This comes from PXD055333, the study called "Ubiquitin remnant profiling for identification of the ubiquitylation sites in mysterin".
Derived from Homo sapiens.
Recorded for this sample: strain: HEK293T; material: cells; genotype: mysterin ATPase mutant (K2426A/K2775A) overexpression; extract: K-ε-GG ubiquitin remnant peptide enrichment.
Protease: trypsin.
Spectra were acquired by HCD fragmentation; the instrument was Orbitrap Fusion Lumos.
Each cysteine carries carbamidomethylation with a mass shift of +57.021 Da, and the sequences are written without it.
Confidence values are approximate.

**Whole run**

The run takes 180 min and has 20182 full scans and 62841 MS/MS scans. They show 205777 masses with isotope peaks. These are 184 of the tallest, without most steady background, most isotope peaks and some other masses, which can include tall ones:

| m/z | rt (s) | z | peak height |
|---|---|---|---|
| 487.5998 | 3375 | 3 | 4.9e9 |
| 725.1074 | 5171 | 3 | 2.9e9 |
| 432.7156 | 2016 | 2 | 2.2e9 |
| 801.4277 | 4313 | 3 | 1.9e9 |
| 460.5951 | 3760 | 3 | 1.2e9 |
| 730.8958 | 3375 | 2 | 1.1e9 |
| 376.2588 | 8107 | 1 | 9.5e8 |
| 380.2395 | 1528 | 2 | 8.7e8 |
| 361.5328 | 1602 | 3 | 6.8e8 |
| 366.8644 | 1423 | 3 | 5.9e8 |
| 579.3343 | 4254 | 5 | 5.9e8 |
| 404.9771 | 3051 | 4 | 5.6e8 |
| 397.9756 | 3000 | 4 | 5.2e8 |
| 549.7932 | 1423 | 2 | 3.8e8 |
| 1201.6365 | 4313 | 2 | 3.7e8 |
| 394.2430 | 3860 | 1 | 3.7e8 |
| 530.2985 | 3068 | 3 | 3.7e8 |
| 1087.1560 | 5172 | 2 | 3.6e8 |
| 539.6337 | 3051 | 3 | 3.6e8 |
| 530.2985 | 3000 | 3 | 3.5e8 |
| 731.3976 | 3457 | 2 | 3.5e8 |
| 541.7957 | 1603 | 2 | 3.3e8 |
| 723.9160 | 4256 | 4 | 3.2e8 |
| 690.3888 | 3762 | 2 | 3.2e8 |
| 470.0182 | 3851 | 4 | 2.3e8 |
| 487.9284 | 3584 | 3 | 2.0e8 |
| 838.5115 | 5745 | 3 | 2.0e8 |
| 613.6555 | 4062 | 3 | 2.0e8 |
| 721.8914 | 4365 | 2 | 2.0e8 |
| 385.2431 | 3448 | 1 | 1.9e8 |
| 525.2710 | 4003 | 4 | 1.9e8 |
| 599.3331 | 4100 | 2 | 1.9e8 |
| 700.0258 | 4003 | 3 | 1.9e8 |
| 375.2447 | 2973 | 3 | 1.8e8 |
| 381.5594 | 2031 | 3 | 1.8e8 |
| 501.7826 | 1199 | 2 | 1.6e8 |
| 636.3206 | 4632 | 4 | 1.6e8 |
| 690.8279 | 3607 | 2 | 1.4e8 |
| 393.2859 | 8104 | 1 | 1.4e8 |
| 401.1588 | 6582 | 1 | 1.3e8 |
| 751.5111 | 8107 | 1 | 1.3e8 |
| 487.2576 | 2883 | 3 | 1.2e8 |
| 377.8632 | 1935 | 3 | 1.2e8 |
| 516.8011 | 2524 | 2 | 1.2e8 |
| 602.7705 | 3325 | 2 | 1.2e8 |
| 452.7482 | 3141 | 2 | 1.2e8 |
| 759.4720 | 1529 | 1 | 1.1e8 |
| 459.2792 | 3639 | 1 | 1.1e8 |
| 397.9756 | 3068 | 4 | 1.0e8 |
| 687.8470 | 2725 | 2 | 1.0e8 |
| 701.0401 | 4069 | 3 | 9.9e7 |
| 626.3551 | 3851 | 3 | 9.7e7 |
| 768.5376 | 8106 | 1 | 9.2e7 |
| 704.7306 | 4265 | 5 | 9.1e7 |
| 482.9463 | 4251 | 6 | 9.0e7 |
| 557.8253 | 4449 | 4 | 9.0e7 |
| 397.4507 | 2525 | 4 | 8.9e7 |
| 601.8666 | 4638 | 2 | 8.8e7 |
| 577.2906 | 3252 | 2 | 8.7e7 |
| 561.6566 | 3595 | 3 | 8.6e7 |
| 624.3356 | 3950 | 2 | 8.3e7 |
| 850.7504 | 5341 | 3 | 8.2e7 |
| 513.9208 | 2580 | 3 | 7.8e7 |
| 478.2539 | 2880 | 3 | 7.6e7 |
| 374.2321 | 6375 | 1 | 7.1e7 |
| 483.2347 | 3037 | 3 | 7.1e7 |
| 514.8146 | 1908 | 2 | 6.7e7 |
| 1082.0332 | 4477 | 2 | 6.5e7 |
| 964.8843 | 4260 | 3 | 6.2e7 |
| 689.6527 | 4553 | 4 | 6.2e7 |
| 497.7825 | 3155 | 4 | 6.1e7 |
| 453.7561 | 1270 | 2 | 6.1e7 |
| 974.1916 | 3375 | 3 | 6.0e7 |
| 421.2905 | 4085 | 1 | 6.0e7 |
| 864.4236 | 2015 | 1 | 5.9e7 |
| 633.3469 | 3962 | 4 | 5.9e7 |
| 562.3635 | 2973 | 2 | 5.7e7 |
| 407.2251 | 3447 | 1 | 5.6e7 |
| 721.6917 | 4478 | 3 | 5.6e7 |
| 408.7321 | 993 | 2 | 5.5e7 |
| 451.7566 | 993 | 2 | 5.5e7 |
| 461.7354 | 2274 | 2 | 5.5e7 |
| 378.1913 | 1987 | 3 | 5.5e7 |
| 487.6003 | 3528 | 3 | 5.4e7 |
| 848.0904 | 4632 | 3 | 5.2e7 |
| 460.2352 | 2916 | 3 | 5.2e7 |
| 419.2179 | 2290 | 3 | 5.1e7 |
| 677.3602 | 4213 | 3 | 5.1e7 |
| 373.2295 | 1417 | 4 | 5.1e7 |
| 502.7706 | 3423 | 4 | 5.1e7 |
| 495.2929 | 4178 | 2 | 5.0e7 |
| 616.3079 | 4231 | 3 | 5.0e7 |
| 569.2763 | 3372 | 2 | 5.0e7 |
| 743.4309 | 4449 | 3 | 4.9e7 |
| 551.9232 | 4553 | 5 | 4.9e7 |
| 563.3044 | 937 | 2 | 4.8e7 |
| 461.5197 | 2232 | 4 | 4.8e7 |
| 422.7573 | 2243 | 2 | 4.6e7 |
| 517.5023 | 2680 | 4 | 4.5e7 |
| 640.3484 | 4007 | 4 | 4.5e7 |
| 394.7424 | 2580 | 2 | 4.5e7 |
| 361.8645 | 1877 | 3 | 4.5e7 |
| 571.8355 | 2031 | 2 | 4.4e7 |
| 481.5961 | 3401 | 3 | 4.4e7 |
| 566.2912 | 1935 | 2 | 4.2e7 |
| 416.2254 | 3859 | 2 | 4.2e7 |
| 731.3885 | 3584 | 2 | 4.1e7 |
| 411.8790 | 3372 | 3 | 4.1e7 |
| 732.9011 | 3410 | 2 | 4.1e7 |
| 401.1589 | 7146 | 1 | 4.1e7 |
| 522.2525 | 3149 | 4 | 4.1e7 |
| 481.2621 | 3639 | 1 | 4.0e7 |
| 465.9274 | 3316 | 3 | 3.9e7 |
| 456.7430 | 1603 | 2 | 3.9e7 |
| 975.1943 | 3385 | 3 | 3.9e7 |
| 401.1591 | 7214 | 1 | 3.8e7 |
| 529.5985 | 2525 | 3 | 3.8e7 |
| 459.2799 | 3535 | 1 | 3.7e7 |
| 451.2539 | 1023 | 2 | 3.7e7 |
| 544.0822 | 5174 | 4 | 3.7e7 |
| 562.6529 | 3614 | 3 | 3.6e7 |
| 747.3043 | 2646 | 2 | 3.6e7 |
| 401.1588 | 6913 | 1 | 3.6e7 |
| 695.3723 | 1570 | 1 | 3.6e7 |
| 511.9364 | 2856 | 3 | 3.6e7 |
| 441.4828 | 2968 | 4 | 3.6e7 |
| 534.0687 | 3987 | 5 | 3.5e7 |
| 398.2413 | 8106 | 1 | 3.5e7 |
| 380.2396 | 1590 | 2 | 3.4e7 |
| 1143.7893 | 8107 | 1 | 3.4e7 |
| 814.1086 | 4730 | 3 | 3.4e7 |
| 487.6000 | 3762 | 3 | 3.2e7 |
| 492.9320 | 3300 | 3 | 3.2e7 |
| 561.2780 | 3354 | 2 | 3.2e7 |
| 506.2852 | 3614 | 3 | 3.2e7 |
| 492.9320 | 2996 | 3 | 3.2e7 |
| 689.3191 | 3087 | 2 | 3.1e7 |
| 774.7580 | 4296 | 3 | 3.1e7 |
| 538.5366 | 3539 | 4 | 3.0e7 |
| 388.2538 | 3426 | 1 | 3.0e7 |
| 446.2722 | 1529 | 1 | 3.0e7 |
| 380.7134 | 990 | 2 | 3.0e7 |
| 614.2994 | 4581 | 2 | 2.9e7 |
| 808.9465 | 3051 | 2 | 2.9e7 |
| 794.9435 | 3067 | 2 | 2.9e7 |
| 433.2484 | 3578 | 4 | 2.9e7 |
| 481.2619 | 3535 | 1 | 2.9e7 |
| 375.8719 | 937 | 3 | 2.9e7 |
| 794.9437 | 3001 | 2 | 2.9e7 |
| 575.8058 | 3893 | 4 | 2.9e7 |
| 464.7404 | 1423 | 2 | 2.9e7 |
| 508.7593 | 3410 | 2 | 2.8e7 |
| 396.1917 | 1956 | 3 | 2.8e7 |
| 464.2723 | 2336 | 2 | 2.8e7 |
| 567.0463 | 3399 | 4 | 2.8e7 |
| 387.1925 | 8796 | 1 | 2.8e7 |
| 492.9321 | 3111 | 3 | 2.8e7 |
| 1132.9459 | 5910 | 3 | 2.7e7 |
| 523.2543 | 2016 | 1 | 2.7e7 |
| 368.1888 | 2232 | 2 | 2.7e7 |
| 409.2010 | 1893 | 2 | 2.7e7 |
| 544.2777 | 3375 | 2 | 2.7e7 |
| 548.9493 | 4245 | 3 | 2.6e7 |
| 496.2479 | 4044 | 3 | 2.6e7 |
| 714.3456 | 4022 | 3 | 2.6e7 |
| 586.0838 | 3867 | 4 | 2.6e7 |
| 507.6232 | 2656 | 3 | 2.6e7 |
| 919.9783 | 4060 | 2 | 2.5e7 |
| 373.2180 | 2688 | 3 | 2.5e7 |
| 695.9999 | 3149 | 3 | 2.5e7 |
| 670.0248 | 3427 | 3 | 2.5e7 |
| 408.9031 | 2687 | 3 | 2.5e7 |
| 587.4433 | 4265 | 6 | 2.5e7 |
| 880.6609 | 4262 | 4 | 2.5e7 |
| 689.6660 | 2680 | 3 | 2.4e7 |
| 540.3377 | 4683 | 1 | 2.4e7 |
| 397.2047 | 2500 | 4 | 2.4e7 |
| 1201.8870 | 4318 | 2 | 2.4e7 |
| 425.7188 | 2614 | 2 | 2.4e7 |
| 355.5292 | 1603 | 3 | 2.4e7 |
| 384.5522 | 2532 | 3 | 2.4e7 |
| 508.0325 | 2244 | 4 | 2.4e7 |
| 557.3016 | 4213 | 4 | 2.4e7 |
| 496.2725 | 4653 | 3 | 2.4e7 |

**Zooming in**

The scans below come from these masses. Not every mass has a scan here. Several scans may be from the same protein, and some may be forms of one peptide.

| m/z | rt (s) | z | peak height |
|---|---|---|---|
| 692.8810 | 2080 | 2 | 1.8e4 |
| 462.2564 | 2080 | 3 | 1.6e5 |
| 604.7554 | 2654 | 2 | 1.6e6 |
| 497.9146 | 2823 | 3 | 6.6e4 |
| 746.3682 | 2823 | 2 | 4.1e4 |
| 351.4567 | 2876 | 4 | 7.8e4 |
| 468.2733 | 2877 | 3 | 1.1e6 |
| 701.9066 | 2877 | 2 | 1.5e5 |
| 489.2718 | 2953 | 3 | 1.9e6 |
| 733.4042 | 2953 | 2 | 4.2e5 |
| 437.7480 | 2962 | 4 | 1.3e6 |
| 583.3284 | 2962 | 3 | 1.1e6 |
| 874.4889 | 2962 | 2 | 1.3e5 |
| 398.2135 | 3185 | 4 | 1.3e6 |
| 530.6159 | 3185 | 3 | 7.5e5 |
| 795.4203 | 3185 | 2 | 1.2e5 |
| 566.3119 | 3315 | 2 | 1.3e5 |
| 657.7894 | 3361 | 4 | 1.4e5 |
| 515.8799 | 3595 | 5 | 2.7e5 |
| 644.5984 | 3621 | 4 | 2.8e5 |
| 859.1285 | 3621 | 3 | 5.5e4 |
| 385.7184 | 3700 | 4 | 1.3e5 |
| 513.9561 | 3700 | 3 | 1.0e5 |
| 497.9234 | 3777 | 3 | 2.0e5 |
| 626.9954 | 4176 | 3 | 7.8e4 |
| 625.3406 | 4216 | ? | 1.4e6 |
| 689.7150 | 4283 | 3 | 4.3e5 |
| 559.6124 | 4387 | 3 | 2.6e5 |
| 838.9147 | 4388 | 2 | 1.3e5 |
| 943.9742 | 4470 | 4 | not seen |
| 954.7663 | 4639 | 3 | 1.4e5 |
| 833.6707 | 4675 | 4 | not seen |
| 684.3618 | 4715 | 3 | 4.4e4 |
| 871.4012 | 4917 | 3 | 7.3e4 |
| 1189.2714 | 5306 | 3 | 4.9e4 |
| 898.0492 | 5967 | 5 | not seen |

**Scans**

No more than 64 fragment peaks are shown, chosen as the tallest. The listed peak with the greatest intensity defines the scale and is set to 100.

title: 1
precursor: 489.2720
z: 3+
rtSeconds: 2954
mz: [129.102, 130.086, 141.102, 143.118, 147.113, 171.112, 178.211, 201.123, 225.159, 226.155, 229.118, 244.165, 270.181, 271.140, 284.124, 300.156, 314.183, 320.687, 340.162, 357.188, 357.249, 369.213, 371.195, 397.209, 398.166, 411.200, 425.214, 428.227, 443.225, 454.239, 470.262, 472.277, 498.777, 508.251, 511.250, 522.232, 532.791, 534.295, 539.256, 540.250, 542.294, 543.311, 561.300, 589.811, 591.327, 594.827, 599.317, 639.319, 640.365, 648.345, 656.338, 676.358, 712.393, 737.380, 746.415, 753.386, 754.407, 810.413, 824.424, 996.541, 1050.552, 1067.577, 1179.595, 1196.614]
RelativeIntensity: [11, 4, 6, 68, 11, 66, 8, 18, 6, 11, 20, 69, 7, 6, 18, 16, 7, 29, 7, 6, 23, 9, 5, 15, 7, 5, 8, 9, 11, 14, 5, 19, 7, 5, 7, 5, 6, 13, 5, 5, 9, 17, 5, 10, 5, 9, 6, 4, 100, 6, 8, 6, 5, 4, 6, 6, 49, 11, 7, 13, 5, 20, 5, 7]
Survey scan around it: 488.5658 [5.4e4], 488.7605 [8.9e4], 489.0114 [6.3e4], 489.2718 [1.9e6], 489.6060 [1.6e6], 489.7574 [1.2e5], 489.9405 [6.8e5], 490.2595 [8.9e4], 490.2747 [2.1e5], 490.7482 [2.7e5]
Proposed sequence: VAVEAK(gg)NPADLPK
Chance of being right: 99%
From: Elongation factor 2 (EEF2, P13639)
Matched peaks:
147.113 → y(1)+
244.165 → y(2)+
357.249 → y(3)+
472.277 → y(4)+
543.311 → y(5)+
640.365 → y(6)+
320.687 → y(6)++
754.407 → y(7)+
996.541 → y(8)+
498.777 → y(8)++
1067.577 → y(9)+
534.295 → y(9)++
1196.614 → y(10)+
648.345 → y(11)++
171.112 → b(2)+
270.181 → b(3)+
470.262 → b(5)+
712.393 → b(6)+
129.102 → y(1)-H2O+
130.086 → y(1)-NH3+
226.155 → y(2)-H2O+
737.380 → y(7)-NH3+
1050.552 → y(9)-NH3+
1179.595 → y(10)-NH3+
589.811 → y(10)-H2O++
143.118 → a(2)+
201.123 → internal VE-CO
229.118 → internal VE
284.124 → internal PAD
300.156 → internal AVE
314.183 → internal AK(gg)
357.188 → internal K(gg)N
371.195 → internal AVEA
397.209 → internal PADL
398.166 → internal NPAD
425.214 → internal EAK(gg)-H2O
428.227 → internal AK(gg)N
443.225 → internal EAK(gg)
454.239 → internal K(gg)NP
542.294 → internal VEAK(gg)

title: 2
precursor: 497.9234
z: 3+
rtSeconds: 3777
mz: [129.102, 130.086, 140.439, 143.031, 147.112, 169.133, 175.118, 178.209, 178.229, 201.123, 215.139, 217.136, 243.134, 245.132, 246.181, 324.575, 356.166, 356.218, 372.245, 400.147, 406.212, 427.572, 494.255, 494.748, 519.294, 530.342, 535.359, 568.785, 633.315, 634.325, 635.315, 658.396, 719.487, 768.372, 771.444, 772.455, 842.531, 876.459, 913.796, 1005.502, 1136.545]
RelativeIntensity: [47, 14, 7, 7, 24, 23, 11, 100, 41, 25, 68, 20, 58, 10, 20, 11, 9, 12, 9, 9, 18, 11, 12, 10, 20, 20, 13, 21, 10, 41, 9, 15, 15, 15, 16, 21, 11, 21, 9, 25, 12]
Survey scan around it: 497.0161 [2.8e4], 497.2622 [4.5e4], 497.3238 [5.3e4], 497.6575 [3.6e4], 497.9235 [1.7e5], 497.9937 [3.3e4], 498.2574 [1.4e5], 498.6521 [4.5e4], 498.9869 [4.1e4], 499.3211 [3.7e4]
Proposed sequence: LELMEK(gg)DLCVK
Chance of being right: 99%
From: FACT complex subunit SSRP1 (SSRP1, Q08945)
Matched peaks:
147.112 → y(1)+
246.181 → y(2)+
406.212 → y(3)+
519.294 → y(4)+
634.325 → y(5)+
876.459 → y(6)+
1005.502 → y(7)+
1136.545 → y(8)+
243.134 → b(2)+
356.218 → b(3)+
129.102 → y(1)-H2O+
130.086 → y(1)-NH3+
494.255 → y(7)-H2O++
494.748 → y(7)-NH3++
215.139 → a(2)+
217.136 → internal LM-CO
245.132 → internal LM

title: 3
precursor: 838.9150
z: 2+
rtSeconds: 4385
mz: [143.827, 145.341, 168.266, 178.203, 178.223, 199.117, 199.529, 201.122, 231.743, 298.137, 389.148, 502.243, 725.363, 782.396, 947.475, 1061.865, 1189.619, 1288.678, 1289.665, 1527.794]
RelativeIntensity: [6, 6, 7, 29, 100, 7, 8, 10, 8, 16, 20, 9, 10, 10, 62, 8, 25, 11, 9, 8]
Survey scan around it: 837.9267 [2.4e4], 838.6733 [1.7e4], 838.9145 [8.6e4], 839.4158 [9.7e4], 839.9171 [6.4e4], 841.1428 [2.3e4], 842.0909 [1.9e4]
Proposed sequence: DLCVK(gg)GWNWGTVK
Chance of being right: 90%
From: FACT complex subunit SSRP1 (SSRP1, Q08945)
Matched peaks:
947.475 → y(8)+
1189.619 → y(9)+
1288.678 → y(10)+
389.148 → b(3)+
201.122 → a(2)+
502.243 → internal CVK(gg)

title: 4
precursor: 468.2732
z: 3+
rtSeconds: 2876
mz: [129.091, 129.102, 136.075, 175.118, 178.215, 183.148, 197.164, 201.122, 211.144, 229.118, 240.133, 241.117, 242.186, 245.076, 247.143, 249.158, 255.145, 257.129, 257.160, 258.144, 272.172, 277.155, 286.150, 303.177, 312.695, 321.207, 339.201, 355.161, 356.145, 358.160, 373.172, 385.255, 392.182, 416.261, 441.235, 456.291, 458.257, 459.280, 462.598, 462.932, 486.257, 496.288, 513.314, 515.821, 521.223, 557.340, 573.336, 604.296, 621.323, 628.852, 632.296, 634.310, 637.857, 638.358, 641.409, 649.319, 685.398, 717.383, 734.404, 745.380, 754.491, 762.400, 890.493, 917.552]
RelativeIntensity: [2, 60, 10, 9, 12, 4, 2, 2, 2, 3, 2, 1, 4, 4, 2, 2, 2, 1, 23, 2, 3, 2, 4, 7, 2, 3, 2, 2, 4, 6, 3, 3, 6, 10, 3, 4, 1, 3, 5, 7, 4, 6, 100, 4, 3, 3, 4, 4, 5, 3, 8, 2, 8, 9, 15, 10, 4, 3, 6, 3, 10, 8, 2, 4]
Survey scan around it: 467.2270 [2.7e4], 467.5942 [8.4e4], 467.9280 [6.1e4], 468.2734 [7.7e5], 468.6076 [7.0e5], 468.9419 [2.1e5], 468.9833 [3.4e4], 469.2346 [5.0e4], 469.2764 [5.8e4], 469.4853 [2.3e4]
Proposed sequence: KEDLYLKPIQR
Chance of being right: 99%
From: Elongation factor 2 (EEF2, P13639)
Matched peaks:
175.118 → y(1)+
303.177 → y(2)+
416.261 → y(3)+
513.314 → y(4)+
257.160 → y(4)++
641.409 → y(5)+
321.207 → y(5)++
754.491 → y(6)+
917.552 → y(7)+
459.280 → y(7)++
515.821 → y(8)++
573.336 → y(9)++
637.857 → y(10)++
258.144 → b(2)+
373.172 → b(3)+
486.257 → b(4)+
649.319 → b(5)+
762.400 → b(6)+
890.493 → b(7)+
286.150 → y(2)-NH3+
496.288 → y(4)-NH3+
312.695 → y(5)-NH3++
628.852 → y(10)-H2O++
240.133 → b(2)-H2O+
241.117 → b(2)-NH3+
355.161 → b(3)-H2O+
356.145 → b(3)-NH3+
632.296 → b(5)-NH3+
745.380 → b(6)-NH3+
458.257 → a(4)+
621.323 → a(5)+
734.404 → a(6)+
462.598 → precursor-NH3+++
183.148 → internal PI-CO
201.122 → internal DL-CO
211.144 → internal PI
229.118 → internal DL
242.186 → internal LK
245.076 → internal ED
249.158 → internal LY-CO
277.155 → internal LY
339.201 → internal PIQ
358.160 → internal EDL
392.182 → internal DLY
521.223 → internal EDLY
136.075 → imm(Y)
462.932 → precursor-NH3+++ iso1
638.358 → y(10)++ iso1

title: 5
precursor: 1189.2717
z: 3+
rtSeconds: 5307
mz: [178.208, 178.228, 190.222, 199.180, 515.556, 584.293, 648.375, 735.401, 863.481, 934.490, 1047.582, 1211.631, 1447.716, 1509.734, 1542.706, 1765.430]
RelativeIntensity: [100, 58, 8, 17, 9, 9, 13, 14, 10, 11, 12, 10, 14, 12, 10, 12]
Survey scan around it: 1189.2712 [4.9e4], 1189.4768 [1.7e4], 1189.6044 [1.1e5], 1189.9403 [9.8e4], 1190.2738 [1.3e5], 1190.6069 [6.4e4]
Proposed sequence: IISAASEGGANVFTVSYFK(gg)NNAYLAQSPQLYK
Chance of being right: 60%
Also possible: another sequence or form, probability 40%
From: Aspartate--tRNA ligase, cytoplasmic (DARS1, P14868), if the peptide is right
Matched peaks:
648.375 → y(5)+
735.401 → y(6)+
934.490 → y(8)+
1047.582 → y(9)+
1447.716 → y(25)++
199.180 → a(2)+

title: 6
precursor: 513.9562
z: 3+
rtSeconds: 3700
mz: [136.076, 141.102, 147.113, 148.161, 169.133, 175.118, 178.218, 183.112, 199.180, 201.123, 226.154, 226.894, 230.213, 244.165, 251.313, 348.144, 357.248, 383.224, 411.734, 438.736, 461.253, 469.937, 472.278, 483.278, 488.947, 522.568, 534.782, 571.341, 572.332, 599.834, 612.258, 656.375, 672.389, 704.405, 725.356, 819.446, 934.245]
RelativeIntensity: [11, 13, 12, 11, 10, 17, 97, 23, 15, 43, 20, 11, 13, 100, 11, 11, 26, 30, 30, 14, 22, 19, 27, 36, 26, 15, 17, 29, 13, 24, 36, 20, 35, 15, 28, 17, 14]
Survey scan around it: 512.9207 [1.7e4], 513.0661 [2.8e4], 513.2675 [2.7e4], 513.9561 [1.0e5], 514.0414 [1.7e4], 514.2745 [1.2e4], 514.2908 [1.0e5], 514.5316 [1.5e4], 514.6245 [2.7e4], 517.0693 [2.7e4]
Proposed sequence: EVLHK(gg)FTVDLPK
Chance of being right: 99%
From: Eukaryotic peptide chain release factor subunit 1 (ETF1, P62495)
Matched peaks:
147.113 → y(1)+
244.165 → y(2)+
357.248 → y(3)+
472.278 → y(4)+
571.341 → y(5)+
672.389 → y(6)+
819.446 → y(7)+
599.834 → y(9)++
656.375 → y(10)++
226.154 → y(2)-H2O+
461.253 → b(4)-H2O+
201.123 → a(2)+

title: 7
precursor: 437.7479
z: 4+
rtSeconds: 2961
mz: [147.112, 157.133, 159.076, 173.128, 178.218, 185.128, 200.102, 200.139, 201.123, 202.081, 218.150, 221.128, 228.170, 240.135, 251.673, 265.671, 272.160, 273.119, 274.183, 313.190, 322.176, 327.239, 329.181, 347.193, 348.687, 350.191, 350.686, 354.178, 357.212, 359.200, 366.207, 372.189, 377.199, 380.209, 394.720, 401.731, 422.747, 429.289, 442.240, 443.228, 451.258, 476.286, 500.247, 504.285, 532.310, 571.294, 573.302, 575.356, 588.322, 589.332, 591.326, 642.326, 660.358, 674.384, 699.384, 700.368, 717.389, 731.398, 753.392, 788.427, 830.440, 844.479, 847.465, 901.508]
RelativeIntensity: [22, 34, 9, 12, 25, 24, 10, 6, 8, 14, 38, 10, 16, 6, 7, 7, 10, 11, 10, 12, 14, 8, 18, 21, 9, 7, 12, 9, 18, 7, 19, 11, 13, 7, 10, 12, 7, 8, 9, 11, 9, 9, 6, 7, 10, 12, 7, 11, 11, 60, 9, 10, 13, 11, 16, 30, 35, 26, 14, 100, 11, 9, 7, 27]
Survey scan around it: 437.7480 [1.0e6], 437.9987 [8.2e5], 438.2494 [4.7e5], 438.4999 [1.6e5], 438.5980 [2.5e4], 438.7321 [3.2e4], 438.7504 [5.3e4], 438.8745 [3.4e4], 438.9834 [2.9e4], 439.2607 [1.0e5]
Proposed sequence: VKVTFNSALAQK(gg)EAK
Chance of being right: 99%
From: Integral membrane protein 2B (ITM2B, Q9Y287)
Matched peaks:
147.112 → y(1)+
218.150 → y(2)+
347.193 → y(3)+
589.332 → y(4)+
717.389 → y(5)+
359.200 → y(5)++
788.427 → y(6)+
394.720 → y(6)++
901.508 → y(7)+
451.258 → y(7)++
228.170 → b(2)+
327.239 → b(3)+
575.356 → b(5)+
847.465 → b(8)+
200.139 → y(2)-H2O+
201.123 → y(2)-NH3+
329.181 → y(3)-H2O+
699.384 → y(5)-H2O+
700.368 → y(5)-NH3+
350.191 → y(5)-H2O++
350.686 → y(5)-NH3++
380.209 → b(7)-NH3++
830.440 → b(8)-NH3+
157.133 → internal AL-CO
159.076 → internal SA
185.128 → internal AL
200.102 → internal AQ
202.081 → internal NS
272.160 → internal SAL
273.119 → internal NSA
313.190 → internal LAQ
354.178 → internal K(gg)E-H2O
372.189 → internal K(gg)E
442.240 → internal AQK(gg)
443.228 → internal K(gg)EA
476.286 → internal KVTF
500.247 → internal QK(gg)E

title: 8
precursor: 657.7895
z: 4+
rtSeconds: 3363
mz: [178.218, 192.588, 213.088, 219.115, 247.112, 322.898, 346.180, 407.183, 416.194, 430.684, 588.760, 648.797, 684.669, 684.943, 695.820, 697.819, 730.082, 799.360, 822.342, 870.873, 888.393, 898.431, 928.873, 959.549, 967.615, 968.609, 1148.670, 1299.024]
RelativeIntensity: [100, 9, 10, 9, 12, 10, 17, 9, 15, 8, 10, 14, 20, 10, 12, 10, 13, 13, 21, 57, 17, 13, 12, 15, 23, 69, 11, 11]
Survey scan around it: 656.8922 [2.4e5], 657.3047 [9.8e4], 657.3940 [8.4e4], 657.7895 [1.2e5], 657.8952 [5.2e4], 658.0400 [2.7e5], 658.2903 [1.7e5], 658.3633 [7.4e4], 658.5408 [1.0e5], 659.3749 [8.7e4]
Proposed sequence: K(gg)GDKETDPDFDHCAVCIESYK
Chance of being right: 30%
Also possible: KGDK(gg)ETDPDFDHCAVCIESYK, probability 30%; another sequence or form, probability 40%
Same sequence; the site is what is uncertain.
From: E3 ubiquitin-protein ligase RNF130 (RNF130, Q86XS8), if the peptide is right
Matched peaks for the first candidate:
799.360 → y(6)+
898.431 → y(7)+
822.342 → y(13)++
870.873 → y(14)++
888.393 → b(7)+

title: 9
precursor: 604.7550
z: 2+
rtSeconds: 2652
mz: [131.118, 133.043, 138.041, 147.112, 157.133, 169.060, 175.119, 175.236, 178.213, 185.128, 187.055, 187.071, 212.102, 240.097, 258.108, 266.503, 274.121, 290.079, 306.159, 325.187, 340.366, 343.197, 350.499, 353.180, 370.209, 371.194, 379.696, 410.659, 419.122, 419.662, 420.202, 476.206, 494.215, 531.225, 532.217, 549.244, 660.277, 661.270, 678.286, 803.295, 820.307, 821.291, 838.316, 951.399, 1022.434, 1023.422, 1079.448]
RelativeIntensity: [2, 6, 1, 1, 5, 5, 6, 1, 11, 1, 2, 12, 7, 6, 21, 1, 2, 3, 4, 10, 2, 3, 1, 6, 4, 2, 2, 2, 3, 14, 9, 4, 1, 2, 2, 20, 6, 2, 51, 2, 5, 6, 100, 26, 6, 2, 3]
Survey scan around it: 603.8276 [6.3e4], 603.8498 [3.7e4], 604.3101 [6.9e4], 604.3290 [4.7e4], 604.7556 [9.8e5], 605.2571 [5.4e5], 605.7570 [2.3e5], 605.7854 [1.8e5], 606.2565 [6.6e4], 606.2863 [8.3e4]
Proposed sequence: EGALCEENMR
Chance of being right: 99%
From: Elongation factor 2 (EEF2, P13639)
Matched peaks:
175.119 → y(1)+
306.159 → y(2)+
420.202 → y(3)+
549.244 → y(4)+
678.286 → y(5)+
838.316 → y(6)+
419.662 → y(6)++
951.399 → y(7)+
476.206 → y(7)++
1022.434 → y(8)+
187.071 → b(2)+
258.108 → b(3)+
371.194 → b(4)+
531.225 → b(5)+
532.217 → y(4)-NH3+
820.307 → y(6)-H2O+
821.291 → y(6)-NH3+
410.659 → y(6)-H2O++
169.060 → b(2)-H2O+
240.097 → b(3)-H2O+
353.180 → b(4)-H2O+
343.197 → a(4)+
157.133 → internal AL-CO
185.128 → internal AL
274.121 → internal LC
290.079 → internal CE
419.122 → internal CEE
133.043 → imm(C(cam))

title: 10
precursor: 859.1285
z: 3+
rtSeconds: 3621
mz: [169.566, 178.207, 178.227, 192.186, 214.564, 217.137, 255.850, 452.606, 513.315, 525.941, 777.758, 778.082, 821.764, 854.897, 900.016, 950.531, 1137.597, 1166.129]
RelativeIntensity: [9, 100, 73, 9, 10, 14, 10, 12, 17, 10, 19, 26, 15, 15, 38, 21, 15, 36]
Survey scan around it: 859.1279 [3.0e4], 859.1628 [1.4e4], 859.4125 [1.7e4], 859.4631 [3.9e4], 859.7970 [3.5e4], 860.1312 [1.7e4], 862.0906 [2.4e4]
Proposed sequence: IMGPNYTPGKK(gg)EDLYLKPIQR
Chance of being right: 35%
Also possible: IMGPNYTPGK(gg)KEDLYLKPIQR, probability 35%; IMGPNYTPGKKEDLYLK(gg)PIQR, probability 15%
Same sequence; the site is what is uncertain.
From: Elongation factor 2 (EEF2, P13639)
Matched peaks for the first candidate:
513.315 → y(4)+
900.016 → y(14)++
950.531 → y(15)++
1166.129 → y(19)++
777.758 → y(19)+++
217.137 → a(2)+

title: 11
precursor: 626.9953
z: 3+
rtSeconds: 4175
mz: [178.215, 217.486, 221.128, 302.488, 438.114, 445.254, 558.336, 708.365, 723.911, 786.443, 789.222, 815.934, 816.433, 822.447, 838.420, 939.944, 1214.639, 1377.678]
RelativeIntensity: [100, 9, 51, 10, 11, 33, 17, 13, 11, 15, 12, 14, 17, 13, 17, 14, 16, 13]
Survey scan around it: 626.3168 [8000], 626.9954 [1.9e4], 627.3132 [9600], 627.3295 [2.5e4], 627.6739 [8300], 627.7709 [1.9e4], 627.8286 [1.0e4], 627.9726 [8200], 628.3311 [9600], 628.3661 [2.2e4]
Proposed sequence: TFGPVYEGK(gg)DLIAQAR
Chance of being right: 90%
From: ATP-dependent RNA helicase DDX50 (DDX50, Q9BQ39)
Matched peaks:
445.254 → y(4)+
558.336 → y(5)+
786.443 → y(7)+
1214.639 → y(10)+
815.934 → y(14)++
221.128 → a(2)+
816.433 → y(14)++ iso1

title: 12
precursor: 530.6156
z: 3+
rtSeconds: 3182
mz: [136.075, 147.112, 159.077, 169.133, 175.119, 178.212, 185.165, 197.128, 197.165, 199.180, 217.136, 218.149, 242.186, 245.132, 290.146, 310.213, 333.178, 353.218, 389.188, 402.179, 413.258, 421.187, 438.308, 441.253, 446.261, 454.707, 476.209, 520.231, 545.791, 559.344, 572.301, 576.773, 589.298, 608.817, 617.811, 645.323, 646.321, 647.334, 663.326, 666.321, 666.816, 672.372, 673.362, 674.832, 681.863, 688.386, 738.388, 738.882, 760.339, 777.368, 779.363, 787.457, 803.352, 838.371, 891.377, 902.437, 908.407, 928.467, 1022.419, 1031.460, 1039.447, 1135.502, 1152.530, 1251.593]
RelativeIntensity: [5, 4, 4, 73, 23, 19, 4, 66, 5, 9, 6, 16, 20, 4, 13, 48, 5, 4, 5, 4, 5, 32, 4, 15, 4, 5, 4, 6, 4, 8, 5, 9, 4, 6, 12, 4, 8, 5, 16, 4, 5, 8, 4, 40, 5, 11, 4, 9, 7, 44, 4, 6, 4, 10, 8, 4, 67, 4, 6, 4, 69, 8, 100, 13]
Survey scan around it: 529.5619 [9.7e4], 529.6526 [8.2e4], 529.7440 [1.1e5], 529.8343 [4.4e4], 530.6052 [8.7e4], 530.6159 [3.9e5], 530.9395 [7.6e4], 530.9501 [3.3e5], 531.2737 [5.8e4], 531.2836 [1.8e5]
Proposed sequence: IKPVLMMNK(gg)MDR
Chance of being right: 99%
From: Elongation factor 2 (EEF2, P13639)
Matched peaks:
175.119 → y(1)+
290.146 → y(2)+
421.187 → y(3)+
663.326 → y(4)+
777.368 → y(5)+
389.188 → y(5)++
908.407 → y(6)+
454.707 → y(6)++
1039.447 → y(7)+
520.231 → y(7)++
1152.530 → y(8)+
576.773 → y(8)++
1251.593 → y(9)+
674.832 → y(10)++
738.882 → y(11)++
242.186 → b(2)+
438.308 → b(4)+
645.323 → y(4)-H2O+
760.339 → y(5)-NH3+
891.377 → y(6)-NH3+
1022.419 → y(7)-NH3+
1135.502 → y(8)-NH3+
666.321 → y(10)-NH3++
169.133 → internal PV-CO
197.128 → internal PV
217.136 → internal LM-CO
245.132 → internal LM
310.213 → internal PVL
441.253 → internal PVLM
666.816 → y(10)-NH3++ iso1

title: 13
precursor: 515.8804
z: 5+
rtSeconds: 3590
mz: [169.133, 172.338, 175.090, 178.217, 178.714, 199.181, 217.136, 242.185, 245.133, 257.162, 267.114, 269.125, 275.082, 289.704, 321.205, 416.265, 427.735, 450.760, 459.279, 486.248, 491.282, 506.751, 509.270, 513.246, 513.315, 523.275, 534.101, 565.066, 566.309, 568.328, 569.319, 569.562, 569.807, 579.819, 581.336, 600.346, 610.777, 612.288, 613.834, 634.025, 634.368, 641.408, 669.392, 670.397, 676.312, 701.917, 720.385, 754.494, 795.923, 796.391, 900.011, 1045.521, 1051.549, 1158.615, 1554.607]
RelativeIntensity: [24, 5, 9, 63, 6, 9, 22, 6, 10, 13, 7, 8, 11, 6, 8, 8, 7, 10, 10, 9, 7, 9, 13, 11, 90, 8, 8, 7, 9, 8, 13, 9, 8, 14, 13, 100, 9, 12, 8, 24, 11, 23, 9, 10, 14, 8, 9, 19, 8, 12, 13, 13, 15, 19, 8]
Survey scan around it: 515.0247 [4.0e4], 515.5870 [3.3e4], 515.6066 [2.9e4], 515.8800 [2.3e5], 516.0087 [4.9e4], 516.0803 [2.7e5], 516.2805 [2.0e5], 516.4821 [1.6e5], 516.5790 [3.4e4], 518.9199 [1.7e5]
Relative to scan 4, the neutral mass is about 1172.57 Da heavier. Recurring here: scan 4's y(3)+, y(4)+, y(4)++, y(5)+, y(5)++, y(6)+ and y(7)++.
Proposed sequence: IMGPNYTPGK(gg)KEDLYLKPIQR
Chance of being right: 75%
Also possible: IMGPNYTPGKK(gg)EDLYLKPIQR, probability 25%
Same sequence; the site is what is uncertain.
From: Elongation factor 2 (EEF2, P13639)
Matched peaks for the first candidate:
416.265 → y(3)+
513.315 → y(4)+
257.162 → y(4)++
641.408 → y(5)+
321.205 → y(5)++
754.494 → y(6)+
459.279 → y(7)++
701.917 → y(11)++
900.011 → y(14)++
600.346 → y(14)+++
634.025 → y(15)+++
245.133 → b(2)+
513.246 → b(5)+
676.312 → b(6)+
450.760 → y(7)-NH3++
217.136 → a(2)+
242.185 → internal LK
269.125 → internal GPN

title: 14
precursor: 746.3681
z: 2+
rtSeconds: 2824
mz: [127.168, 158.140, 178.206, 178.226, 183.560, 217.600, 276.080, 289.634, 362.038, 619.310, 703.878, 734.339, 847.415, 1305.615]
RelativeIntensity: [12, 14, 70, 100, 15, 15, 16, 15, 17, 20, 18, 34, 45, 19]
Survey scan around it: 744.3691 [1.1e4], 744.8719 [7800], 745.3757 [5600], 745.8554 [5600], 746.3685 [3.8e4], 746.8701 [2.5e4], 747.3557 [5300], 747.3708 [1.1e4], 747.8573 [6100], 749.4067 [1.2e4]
Proposed sequence: VSDTK(gg)IDSIEDR
Chance of being right: 90%
From: FAS-associated death domain protein (FADD, Q13158)
Matched peaks:
619.310 → y(5)+
734.339 → y(6)+
847.415 → y(7)+
1305.615 → y(10)+

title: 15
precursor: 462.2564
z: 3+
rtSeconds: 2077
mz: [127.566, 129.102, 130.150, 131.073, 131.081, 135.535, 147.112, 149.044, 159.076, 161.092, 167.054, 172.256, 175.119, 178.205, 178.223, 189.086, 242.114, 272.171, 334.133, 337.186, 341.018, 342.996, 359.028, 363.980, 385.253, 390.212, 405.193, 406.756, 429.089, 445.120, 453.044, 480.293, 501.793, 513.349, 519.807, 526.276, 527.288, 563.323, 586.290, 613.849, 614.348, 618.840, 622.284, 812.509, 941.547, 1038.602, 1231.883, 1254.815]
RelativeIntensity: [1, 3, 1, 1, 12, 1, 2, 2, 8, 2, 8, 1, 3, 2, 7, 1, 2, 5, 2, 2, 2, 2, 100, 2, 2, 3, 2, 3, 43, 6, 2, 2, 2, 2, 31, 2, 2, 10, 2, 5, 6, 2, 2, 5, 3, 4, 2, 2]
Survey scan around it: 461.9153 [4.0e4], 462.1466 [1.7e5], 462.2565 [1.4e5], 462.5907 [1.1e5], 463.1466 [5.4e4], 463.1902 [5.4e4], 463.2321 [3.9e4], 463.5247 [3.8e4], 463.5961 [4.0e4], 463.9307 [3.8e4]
Proposed sequence: SATSPEGK(gg)KLPR
Chance of being right: 95%
From: Elongation factor 2 (EEF2, P13639)
Matched peaks:
175.119 → y(1)+
272.171 → y(2)+
385.253 → y(3)+
513.349 → y(4)+
812.509 → y(6)+
406.756 → y(6)++
941.547 → y(7)+
1038.602 → y(8)+
519.807 → y(8)++
563.323 → y(9)++
613.849 → y(10)++
159.076 → b(2)+
242.114 → b(3)-H2O+
131.081 → a(2)+
614.348 → y(10)++ iso1

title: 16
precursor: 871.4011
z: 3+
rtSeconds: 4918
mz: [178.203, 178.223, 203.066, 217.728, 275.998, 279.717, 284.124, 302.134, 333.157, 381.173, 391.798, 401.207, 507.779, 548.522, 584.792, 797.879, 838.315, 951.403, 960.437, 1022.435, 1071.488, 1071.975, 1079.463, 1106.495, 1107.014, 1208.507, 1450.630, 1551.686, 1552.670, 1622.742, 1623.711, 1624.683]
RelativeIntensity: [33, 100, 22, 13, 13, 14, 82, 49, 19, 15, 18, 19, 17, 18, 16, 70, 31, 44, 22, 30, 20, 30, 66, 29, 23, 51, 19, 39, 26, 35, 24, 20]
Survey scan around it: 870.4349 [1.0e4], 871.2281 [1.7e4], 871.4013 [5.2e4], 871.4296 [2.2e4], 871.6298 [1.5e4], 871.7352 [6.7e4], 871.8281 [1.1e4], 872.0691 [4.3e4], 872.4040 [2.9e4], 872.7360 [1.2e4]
Compared with scan 9, this peptide measures about 1403.69 Da heavier. The peaks in common include that scan's y(6)+, y(7)+ and y(8)+.
Proposed sequence: DSVVAGFQWATK(gg)EGALCEENMR
Chance of being right: 99%
From: Elongation factor 2 (EEF2, P13639)
Matched peaks:
838.315 → y(6)+
951.403 → y(7)+
1022.435 → y(8)+
1079.463 → y(9)+
1208.507 → y(10)+
1450.630 → y(11)+
1551.686 → y(12)+
1622.742 → y(13)+
1106.495 → y(18)++
203.066 → b(2)+
302.134 → b(3)+
401.207 → b(4)+
284.124 → b(3)-H2O+
333.157 → internal GFQ

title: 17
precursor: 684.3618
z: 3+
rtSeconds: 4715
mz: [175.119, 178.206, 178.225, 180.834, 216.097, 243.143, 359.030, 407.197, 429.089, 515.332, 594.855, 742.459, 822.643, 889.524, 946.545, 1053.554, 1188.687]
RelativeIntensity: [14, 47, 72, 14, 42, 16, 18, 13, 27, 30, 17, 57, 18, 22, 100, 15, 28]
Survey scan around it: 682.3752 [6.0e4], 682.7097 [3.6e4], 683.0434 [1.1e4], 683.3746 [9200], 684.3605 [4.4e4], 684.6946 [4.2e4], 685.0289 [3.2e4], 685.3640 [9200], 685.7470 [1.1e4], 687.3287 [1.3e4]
Proposed sequence: SQEGSQFVK(gg)GFGGIGGILR
Chance of being right: 90%
From: Eukaryotic peptide chain release factor subunit 1 (ETF1, P62495)
Matched peaks:
175.119 → y(1)+
515.332 → y(5)+
742.459 → y(8)+
889.524 → y(9)+
946.545 → y(10)+
1188.687 → y(11)+
216.097 → b(2)+

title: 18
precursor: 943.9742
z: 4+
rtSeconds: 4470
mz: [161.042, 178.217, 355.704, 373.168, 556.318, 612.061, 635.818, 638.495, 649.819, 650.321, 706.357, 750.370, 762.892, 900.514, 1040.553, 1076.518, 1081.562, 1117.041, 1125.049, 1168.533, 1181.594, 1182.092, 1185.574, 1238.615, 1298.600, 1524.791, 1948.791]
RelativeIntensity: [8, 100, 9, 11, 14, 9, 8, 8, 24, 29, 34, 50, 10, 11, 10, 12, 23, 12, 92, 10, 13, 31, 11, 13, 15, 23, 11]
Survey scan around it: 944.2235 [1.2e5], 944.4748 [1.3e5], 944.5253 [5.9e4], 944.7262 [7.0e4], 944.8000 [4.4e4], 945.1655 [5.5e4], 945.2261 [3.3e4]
Proposed sequence: KDEPK(gg)SGEEALIIPPDAVAVDCKDPDDVVPVGQR
Chance of being right: 40%
Also possible: K(gg)DEPKSGEEALIIPPDAVAVDCKDPDDVVPVGQR, probability 20%; another sequence or form, probability 40%
Same sequence; the site is what is uncertain.
From: Integral membrane protein 2B (ITM2B, Q9Y287), if the peptide is right
Matched peaks for the first candidate:
556.318 → y(5)+
1081.562 → y(10)+
1076.518 → y(20)++
1125.049 → y(21)++
750.370 → y(21)+++
1181.594 → y(22)++
373.168 → b(3)+
1298.600 → b(11)+
649.819 → b(11)++
706.357 → b(12)++
1524.791 → b(13)+
762.892 → b(13)++
1168.533 → b(10)-NH3+
650.321 → b(11)++ iso1
1182.092 → y(22)++ iso1

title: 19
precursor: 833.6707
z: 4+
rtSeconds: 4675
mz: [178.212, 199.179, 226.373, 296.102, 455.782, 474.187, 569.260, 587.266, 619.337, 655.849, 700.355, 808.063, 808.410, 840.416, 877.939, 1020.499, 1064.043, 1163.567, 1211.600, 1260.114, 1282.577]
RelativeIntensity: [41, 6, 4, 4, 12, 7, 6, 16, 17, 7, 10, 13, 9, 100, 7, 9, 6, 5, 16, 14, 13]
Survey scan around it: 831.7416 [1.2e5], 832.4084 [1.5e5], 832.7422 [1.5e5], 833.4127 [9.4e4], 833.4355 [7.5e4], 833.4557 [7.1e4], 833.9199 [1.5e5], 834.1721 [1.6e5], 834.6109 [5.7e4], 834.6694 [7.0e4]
Proposed sequence: SGEEALIIPPDAVAVDCK(gg)DPDDVVPVGQRR
Chance of being right: 90%
From: Integral membrane protein 2B (ITM2B, Q9Y287)
Matched peaks:
455.782 → y(8)++
619.337 → y(11)++
877.939 → y(14)++
1020.499 → y(17)++
1211.600 → y(21)++
808.063 → y(21)+++
1260.114 → y(22)++
840.416 → y(22)+++
474.187 → b(5)+
587.266 → b(6)+
700.355 → b(7)+
569.260 → b(6)-H2O+

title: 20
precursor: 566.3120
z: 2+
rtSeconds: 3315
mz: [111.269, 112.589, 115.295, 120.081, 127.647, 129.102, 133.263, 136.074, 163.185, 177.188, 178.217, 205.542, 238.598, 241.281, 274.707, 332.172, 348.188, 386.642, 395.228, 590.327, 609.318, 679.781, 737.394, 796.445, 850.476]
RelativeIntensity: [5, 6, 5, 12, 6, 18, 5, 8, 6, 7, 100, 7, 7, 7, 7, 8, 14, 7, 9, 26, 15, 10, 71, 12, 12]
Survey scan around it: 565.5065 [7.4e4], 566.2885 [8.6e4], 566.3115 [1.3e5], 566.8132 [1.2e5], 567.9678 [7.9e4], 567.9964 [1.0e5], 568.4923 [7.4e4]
Proposed sequence: (pyro)-QGIIFK(gg)NSK
Chance of being right: 99%
From: FACT complex subunit SSRP1 (SSRP1, Q08945)
Matched peaks:
348.188 → y(3)+
590.327 → y(4)+
737.394 → y(5)+
850.476 → y(6)+
395.228 → b(4)+
129.102 → y(1)-H2O+
120.081 → imm(F)

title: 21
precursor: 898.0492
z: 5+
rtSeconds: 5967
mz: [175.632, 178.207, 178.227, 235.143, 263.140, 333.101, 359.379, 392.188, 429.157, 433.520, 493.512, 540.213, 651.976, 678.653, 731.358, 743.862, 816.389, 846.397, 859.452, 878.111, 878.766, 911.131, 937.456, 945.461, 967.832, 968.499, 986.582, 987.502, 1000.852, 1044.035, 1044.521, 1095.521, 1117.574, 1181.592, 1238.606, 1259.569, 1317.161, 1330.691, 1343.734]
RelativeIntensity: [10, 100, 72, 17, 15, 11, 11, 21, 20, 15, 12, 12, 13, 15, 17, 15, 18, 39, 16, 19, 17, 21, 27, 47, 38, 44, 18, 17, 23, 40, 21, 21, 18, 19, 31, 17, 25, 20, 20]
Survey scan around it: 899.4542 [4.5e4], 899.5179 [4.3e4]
Proposed sequence: YVEPIEDVPCGNIVGLVGVDQFLVK(gg)TGTITTFEHAHNM(ox)R
Chance of being right: 90%
From: Elongation factor 2 (EEF2, P13639)
Matched peaks:
816.389 → y(14)++
937.456 → y(15)++
1238.606 → y(20)++
878.111 → y(22)+++
911.131 → y(23)+++
967.832 → y(25)+++
1000.852 → y(26)+++
263.140 → b(2)+
392.188 → b(3)+
731.358 → b(6)+
846.397 → b(7)+
945.461 → b(8)+
1259.569 → b(11)+
235.143 → a(2)+
429.157 → internal PCGN

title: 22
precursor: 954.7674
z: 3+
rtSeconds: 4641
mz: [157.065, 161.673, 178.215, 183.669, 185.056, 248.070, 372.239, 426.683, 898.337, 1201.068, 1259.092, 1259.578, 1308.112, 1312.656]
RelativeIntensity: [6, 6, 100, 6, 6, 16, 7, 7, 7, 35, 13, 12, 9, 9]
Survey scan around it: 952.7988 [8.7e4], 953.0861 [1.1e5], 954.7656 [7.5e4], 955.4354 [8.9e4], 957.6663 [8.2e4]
Proposed sequence: SCVDPWLSEHCTCPMCK(gg)LNILK
Chance of being right: 50%
Also possible: SCVDPWLSEHCTCPMCKLNILK(gg), probability 5%; another sequence or form, probability 45%
Same sequence; the site is what is uncertain.
From: E3 ubiquitin-protein ligase RNF130 (RNF130, Q86XS8), if the peptide is right
Matched peaks for the first candidate:
1201.068 → y(18)++
1308.112 → y(20)++
248.070 → b(2)+

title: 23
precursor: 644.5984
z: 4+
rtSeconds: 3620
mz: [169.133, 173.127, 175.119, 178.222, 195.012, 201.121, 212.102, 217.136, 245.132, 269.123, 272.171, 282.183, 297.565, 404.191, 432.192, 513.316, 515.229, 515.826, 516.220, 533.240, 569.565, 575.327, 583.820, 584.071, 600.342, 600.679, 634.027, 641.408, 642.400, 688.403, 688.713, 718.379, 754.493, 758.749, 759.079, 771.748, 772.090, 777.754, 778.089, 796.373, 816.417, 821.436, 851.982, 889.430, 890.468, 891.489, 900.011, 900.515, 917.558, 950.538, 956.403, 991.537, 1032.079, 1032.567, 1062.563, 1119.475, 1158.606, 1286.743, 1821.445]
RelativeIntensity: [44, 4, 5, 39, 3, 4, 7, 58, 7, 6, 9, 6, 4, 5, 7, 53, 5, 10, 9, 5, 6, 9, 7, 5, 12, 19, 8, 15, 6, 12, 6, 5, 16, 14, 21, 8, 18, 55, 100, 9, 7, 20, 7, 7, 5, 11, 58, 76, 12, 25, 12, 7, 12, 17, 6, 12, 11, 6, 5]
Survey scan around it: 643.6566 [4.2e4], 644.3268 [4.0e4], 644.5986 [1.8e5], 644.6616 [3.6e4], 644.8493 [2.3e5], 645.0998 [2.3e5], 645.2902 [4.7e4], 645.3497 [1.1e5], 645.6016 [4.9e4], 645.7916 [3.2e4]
Relative to scan 4, the neutral mass is about 1172.57 Da heavier. The peaks in common include scan 4's y(1)+, y(4)+, y(5)+, y(6)+, y(7)+ and y(8)++.
Proposed sequence: IMGPNYTPGK(gg)KEDLYLKPIQR
Chance of being right: 50%
Also possible: IMGPNYTPGKK(gg)EDLYLKPIQR, probability 50%
Same sequence; the site is what is uncertain.
From: Elongation factor 2 (EEF2, P13639)
Matched peaks for the first candidate:
175.119 → y(1)+
513.316 → y(4)+
641.408 → y(5)+
754.493 → y(6)+
917.558 → y(7)+
515.826 → y(8)++
900.011 → y(14)++
600.342 → y(14)+++
950.538 → y(15)++
634.027 → y(15)+++
1032.079 → y(16)++
758.749 → y(18)+++
777.754 → y(19)+++
821.436 → y(20)+++
245.132 → b(2)+
217.136 → a(2)+
212.102 → internal PN
269.123 → internal GPN
432.192 → internal GPNY
600.679 → y(14)+++ iso1
759.079 → y(18)+++ iso1
778.089 → y(19)+++ iso1
900.515 → y(14)++ iso1

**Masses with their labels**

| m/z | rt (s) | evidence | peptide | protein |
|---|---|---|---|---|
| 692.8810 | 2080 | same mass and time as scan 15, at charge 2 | SATSPEGK(gg)KLPR | EEF2 |
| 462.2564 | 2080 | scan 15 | SATSPEGK(gg)KLPR | EEF2 |
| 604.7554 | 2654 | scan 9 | EGALCEENMR | EEF2 |
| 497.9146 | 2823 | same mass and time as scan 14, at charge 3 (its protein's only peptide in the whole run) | VSDTK(gg)IDSIEDR | FADD (rests on one peptide) |
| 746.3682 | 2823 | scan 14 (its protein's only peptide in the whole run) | VSDTK(gg)IDSIEDR | FADD (rests on one peptide) |
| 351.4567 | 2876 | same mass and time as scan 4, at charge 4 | KEDLYLKPIQR | EEF2 |
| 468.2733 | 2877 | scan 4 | KEDLYLKPIQR | EEF2 |
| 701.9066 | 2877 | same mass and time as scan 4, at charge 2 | KEDLYLKPIQR | EEF2 |
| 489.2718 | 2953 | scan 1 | VAVEAK(gg)NPADLPK | EEF2 |
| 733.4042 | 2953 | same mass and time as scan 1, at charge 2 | VAVEAK(gg)NPADLPK | EEF2 |
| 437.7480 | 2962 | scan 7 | VKVTFNSALAQK(gg)EAK | ITM2B |
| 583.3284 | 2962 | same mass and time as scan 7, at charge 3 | VKVTFNSALAQK(gg)EAK | ITM2B |
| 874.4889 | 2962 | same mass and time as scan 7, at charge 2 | VKVTFNSALAQK(gg)EAK | ITM2B |
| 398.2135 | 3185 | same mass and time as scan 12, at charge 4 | IKPVLMMNK(gg)MDR | EEF2 |
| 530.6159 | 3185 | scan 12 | IKPVLMMNK(gg)MDR | EEF2 |
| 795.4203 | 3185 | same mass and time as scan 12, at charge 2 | IKPVLMMNK(gg)MDR | EEF2 |
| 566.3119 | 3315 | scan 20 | (pyro)-QGIIFK(gg)NSK | SSRP1 |
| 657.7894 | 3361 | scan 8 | K(gg)GDKETDPDFDHCAVCIESYK (only a guess) | RNF130, if the peptide is right |
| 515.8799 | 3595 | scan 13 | IMGPNYTPGK(gg)KEDLYLKPIQR (site uncertain) | EEF2 |
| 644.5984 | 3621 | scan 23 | IMGPNYTPGK(gg)KEDLYLKPIQR (site uncertain) | EEF2 |
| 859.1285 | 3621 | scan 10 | IMGPNYTPGKK(gg)EDLYLKPIQR (site uncertain) | EEF2 |
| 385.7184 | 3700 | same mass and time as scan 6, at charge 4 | EVLHK(gg)FTVDLPK | ETF1 |
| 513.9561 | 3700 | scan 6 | EVLHK(gg)FTVDLPK | ETF1 |
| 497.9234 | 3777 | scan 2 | LELMEK(gg)DLCVK | SSRP1 |
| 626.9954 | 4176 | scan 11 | TFGPVYEGK(gg)DLIAQAR | DDX50 |
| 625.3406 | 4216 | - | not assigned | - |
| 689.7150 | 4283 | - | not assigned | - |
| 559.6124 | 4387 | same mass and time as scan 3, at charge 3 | DLCVK(gg)GWNWGTVK | SSRP1 |
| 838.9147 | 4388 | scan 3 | DLCVK(gg)GWNWGTVK | SSRP1 |
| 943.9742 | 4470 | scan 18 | KDEPK(gg)SGEEALIIPPDAVAVDCKDPDDVVPVGQR (only a guess) | ITM2B, if the peptide is right |
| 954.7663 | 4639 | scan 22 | SCVDPWLSEHCTCPMCK(gg)LNILK (uncertain) | RNF130, if the peptide is right |
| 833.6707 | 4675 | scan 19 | SGEEALIIPPDAVAVDCK(gg)DPDDVVPVGQRR | ITM2B |
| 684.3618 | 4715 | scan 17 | SQEGSQFVK(gg)GFGGIGGILR | ETF1 |
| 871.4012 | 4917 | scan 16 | DSVVAGFQWATK(gg)EGALCEENMR | EEF2 |
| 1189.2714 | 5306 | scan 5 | IISAASEGGANVFTVSYFK(gg)NNAYLAQSPQLYK (uncertain) | DARS1, if the peptide is right |
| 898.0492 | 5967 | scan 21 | YVEPIEDVPCGNIVGLVGVDQFLVK(gg)TGTITTFEHAHNM(ox)R | EEF2 |

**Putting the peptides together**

- Scans 1, 4, 9, 10, 12, 13, 15, 16, 21 and 23: 8 peptides of Elongation factor 2 (EEF2, P13639). These scans cover residues 151-162, 276-287, 429-449, 457-495, 507-519 and 677-698 of its 858 residues.
- Scans 2, 3 and 20: 3 peptides of FACT complex subunit SSRP1 (SSRP1, Q08945). These scans cover residues 28-36 and 95-113 of its 709 residues.
- Scans 6 and 17: 2 peptides of Eukaryotic peptide chain release factor subunit 1 (ETF1, P62495). These scans cover residues 167-178 and 396-414 of its 437 residues.
- Scans 7 and 19: 2 peptides of Integral membrane protein 2B (ITM2B, Q9Y287). These scans cover residues 2-16 and 22-51 of its 266 residues. Scan 18 may belong here too.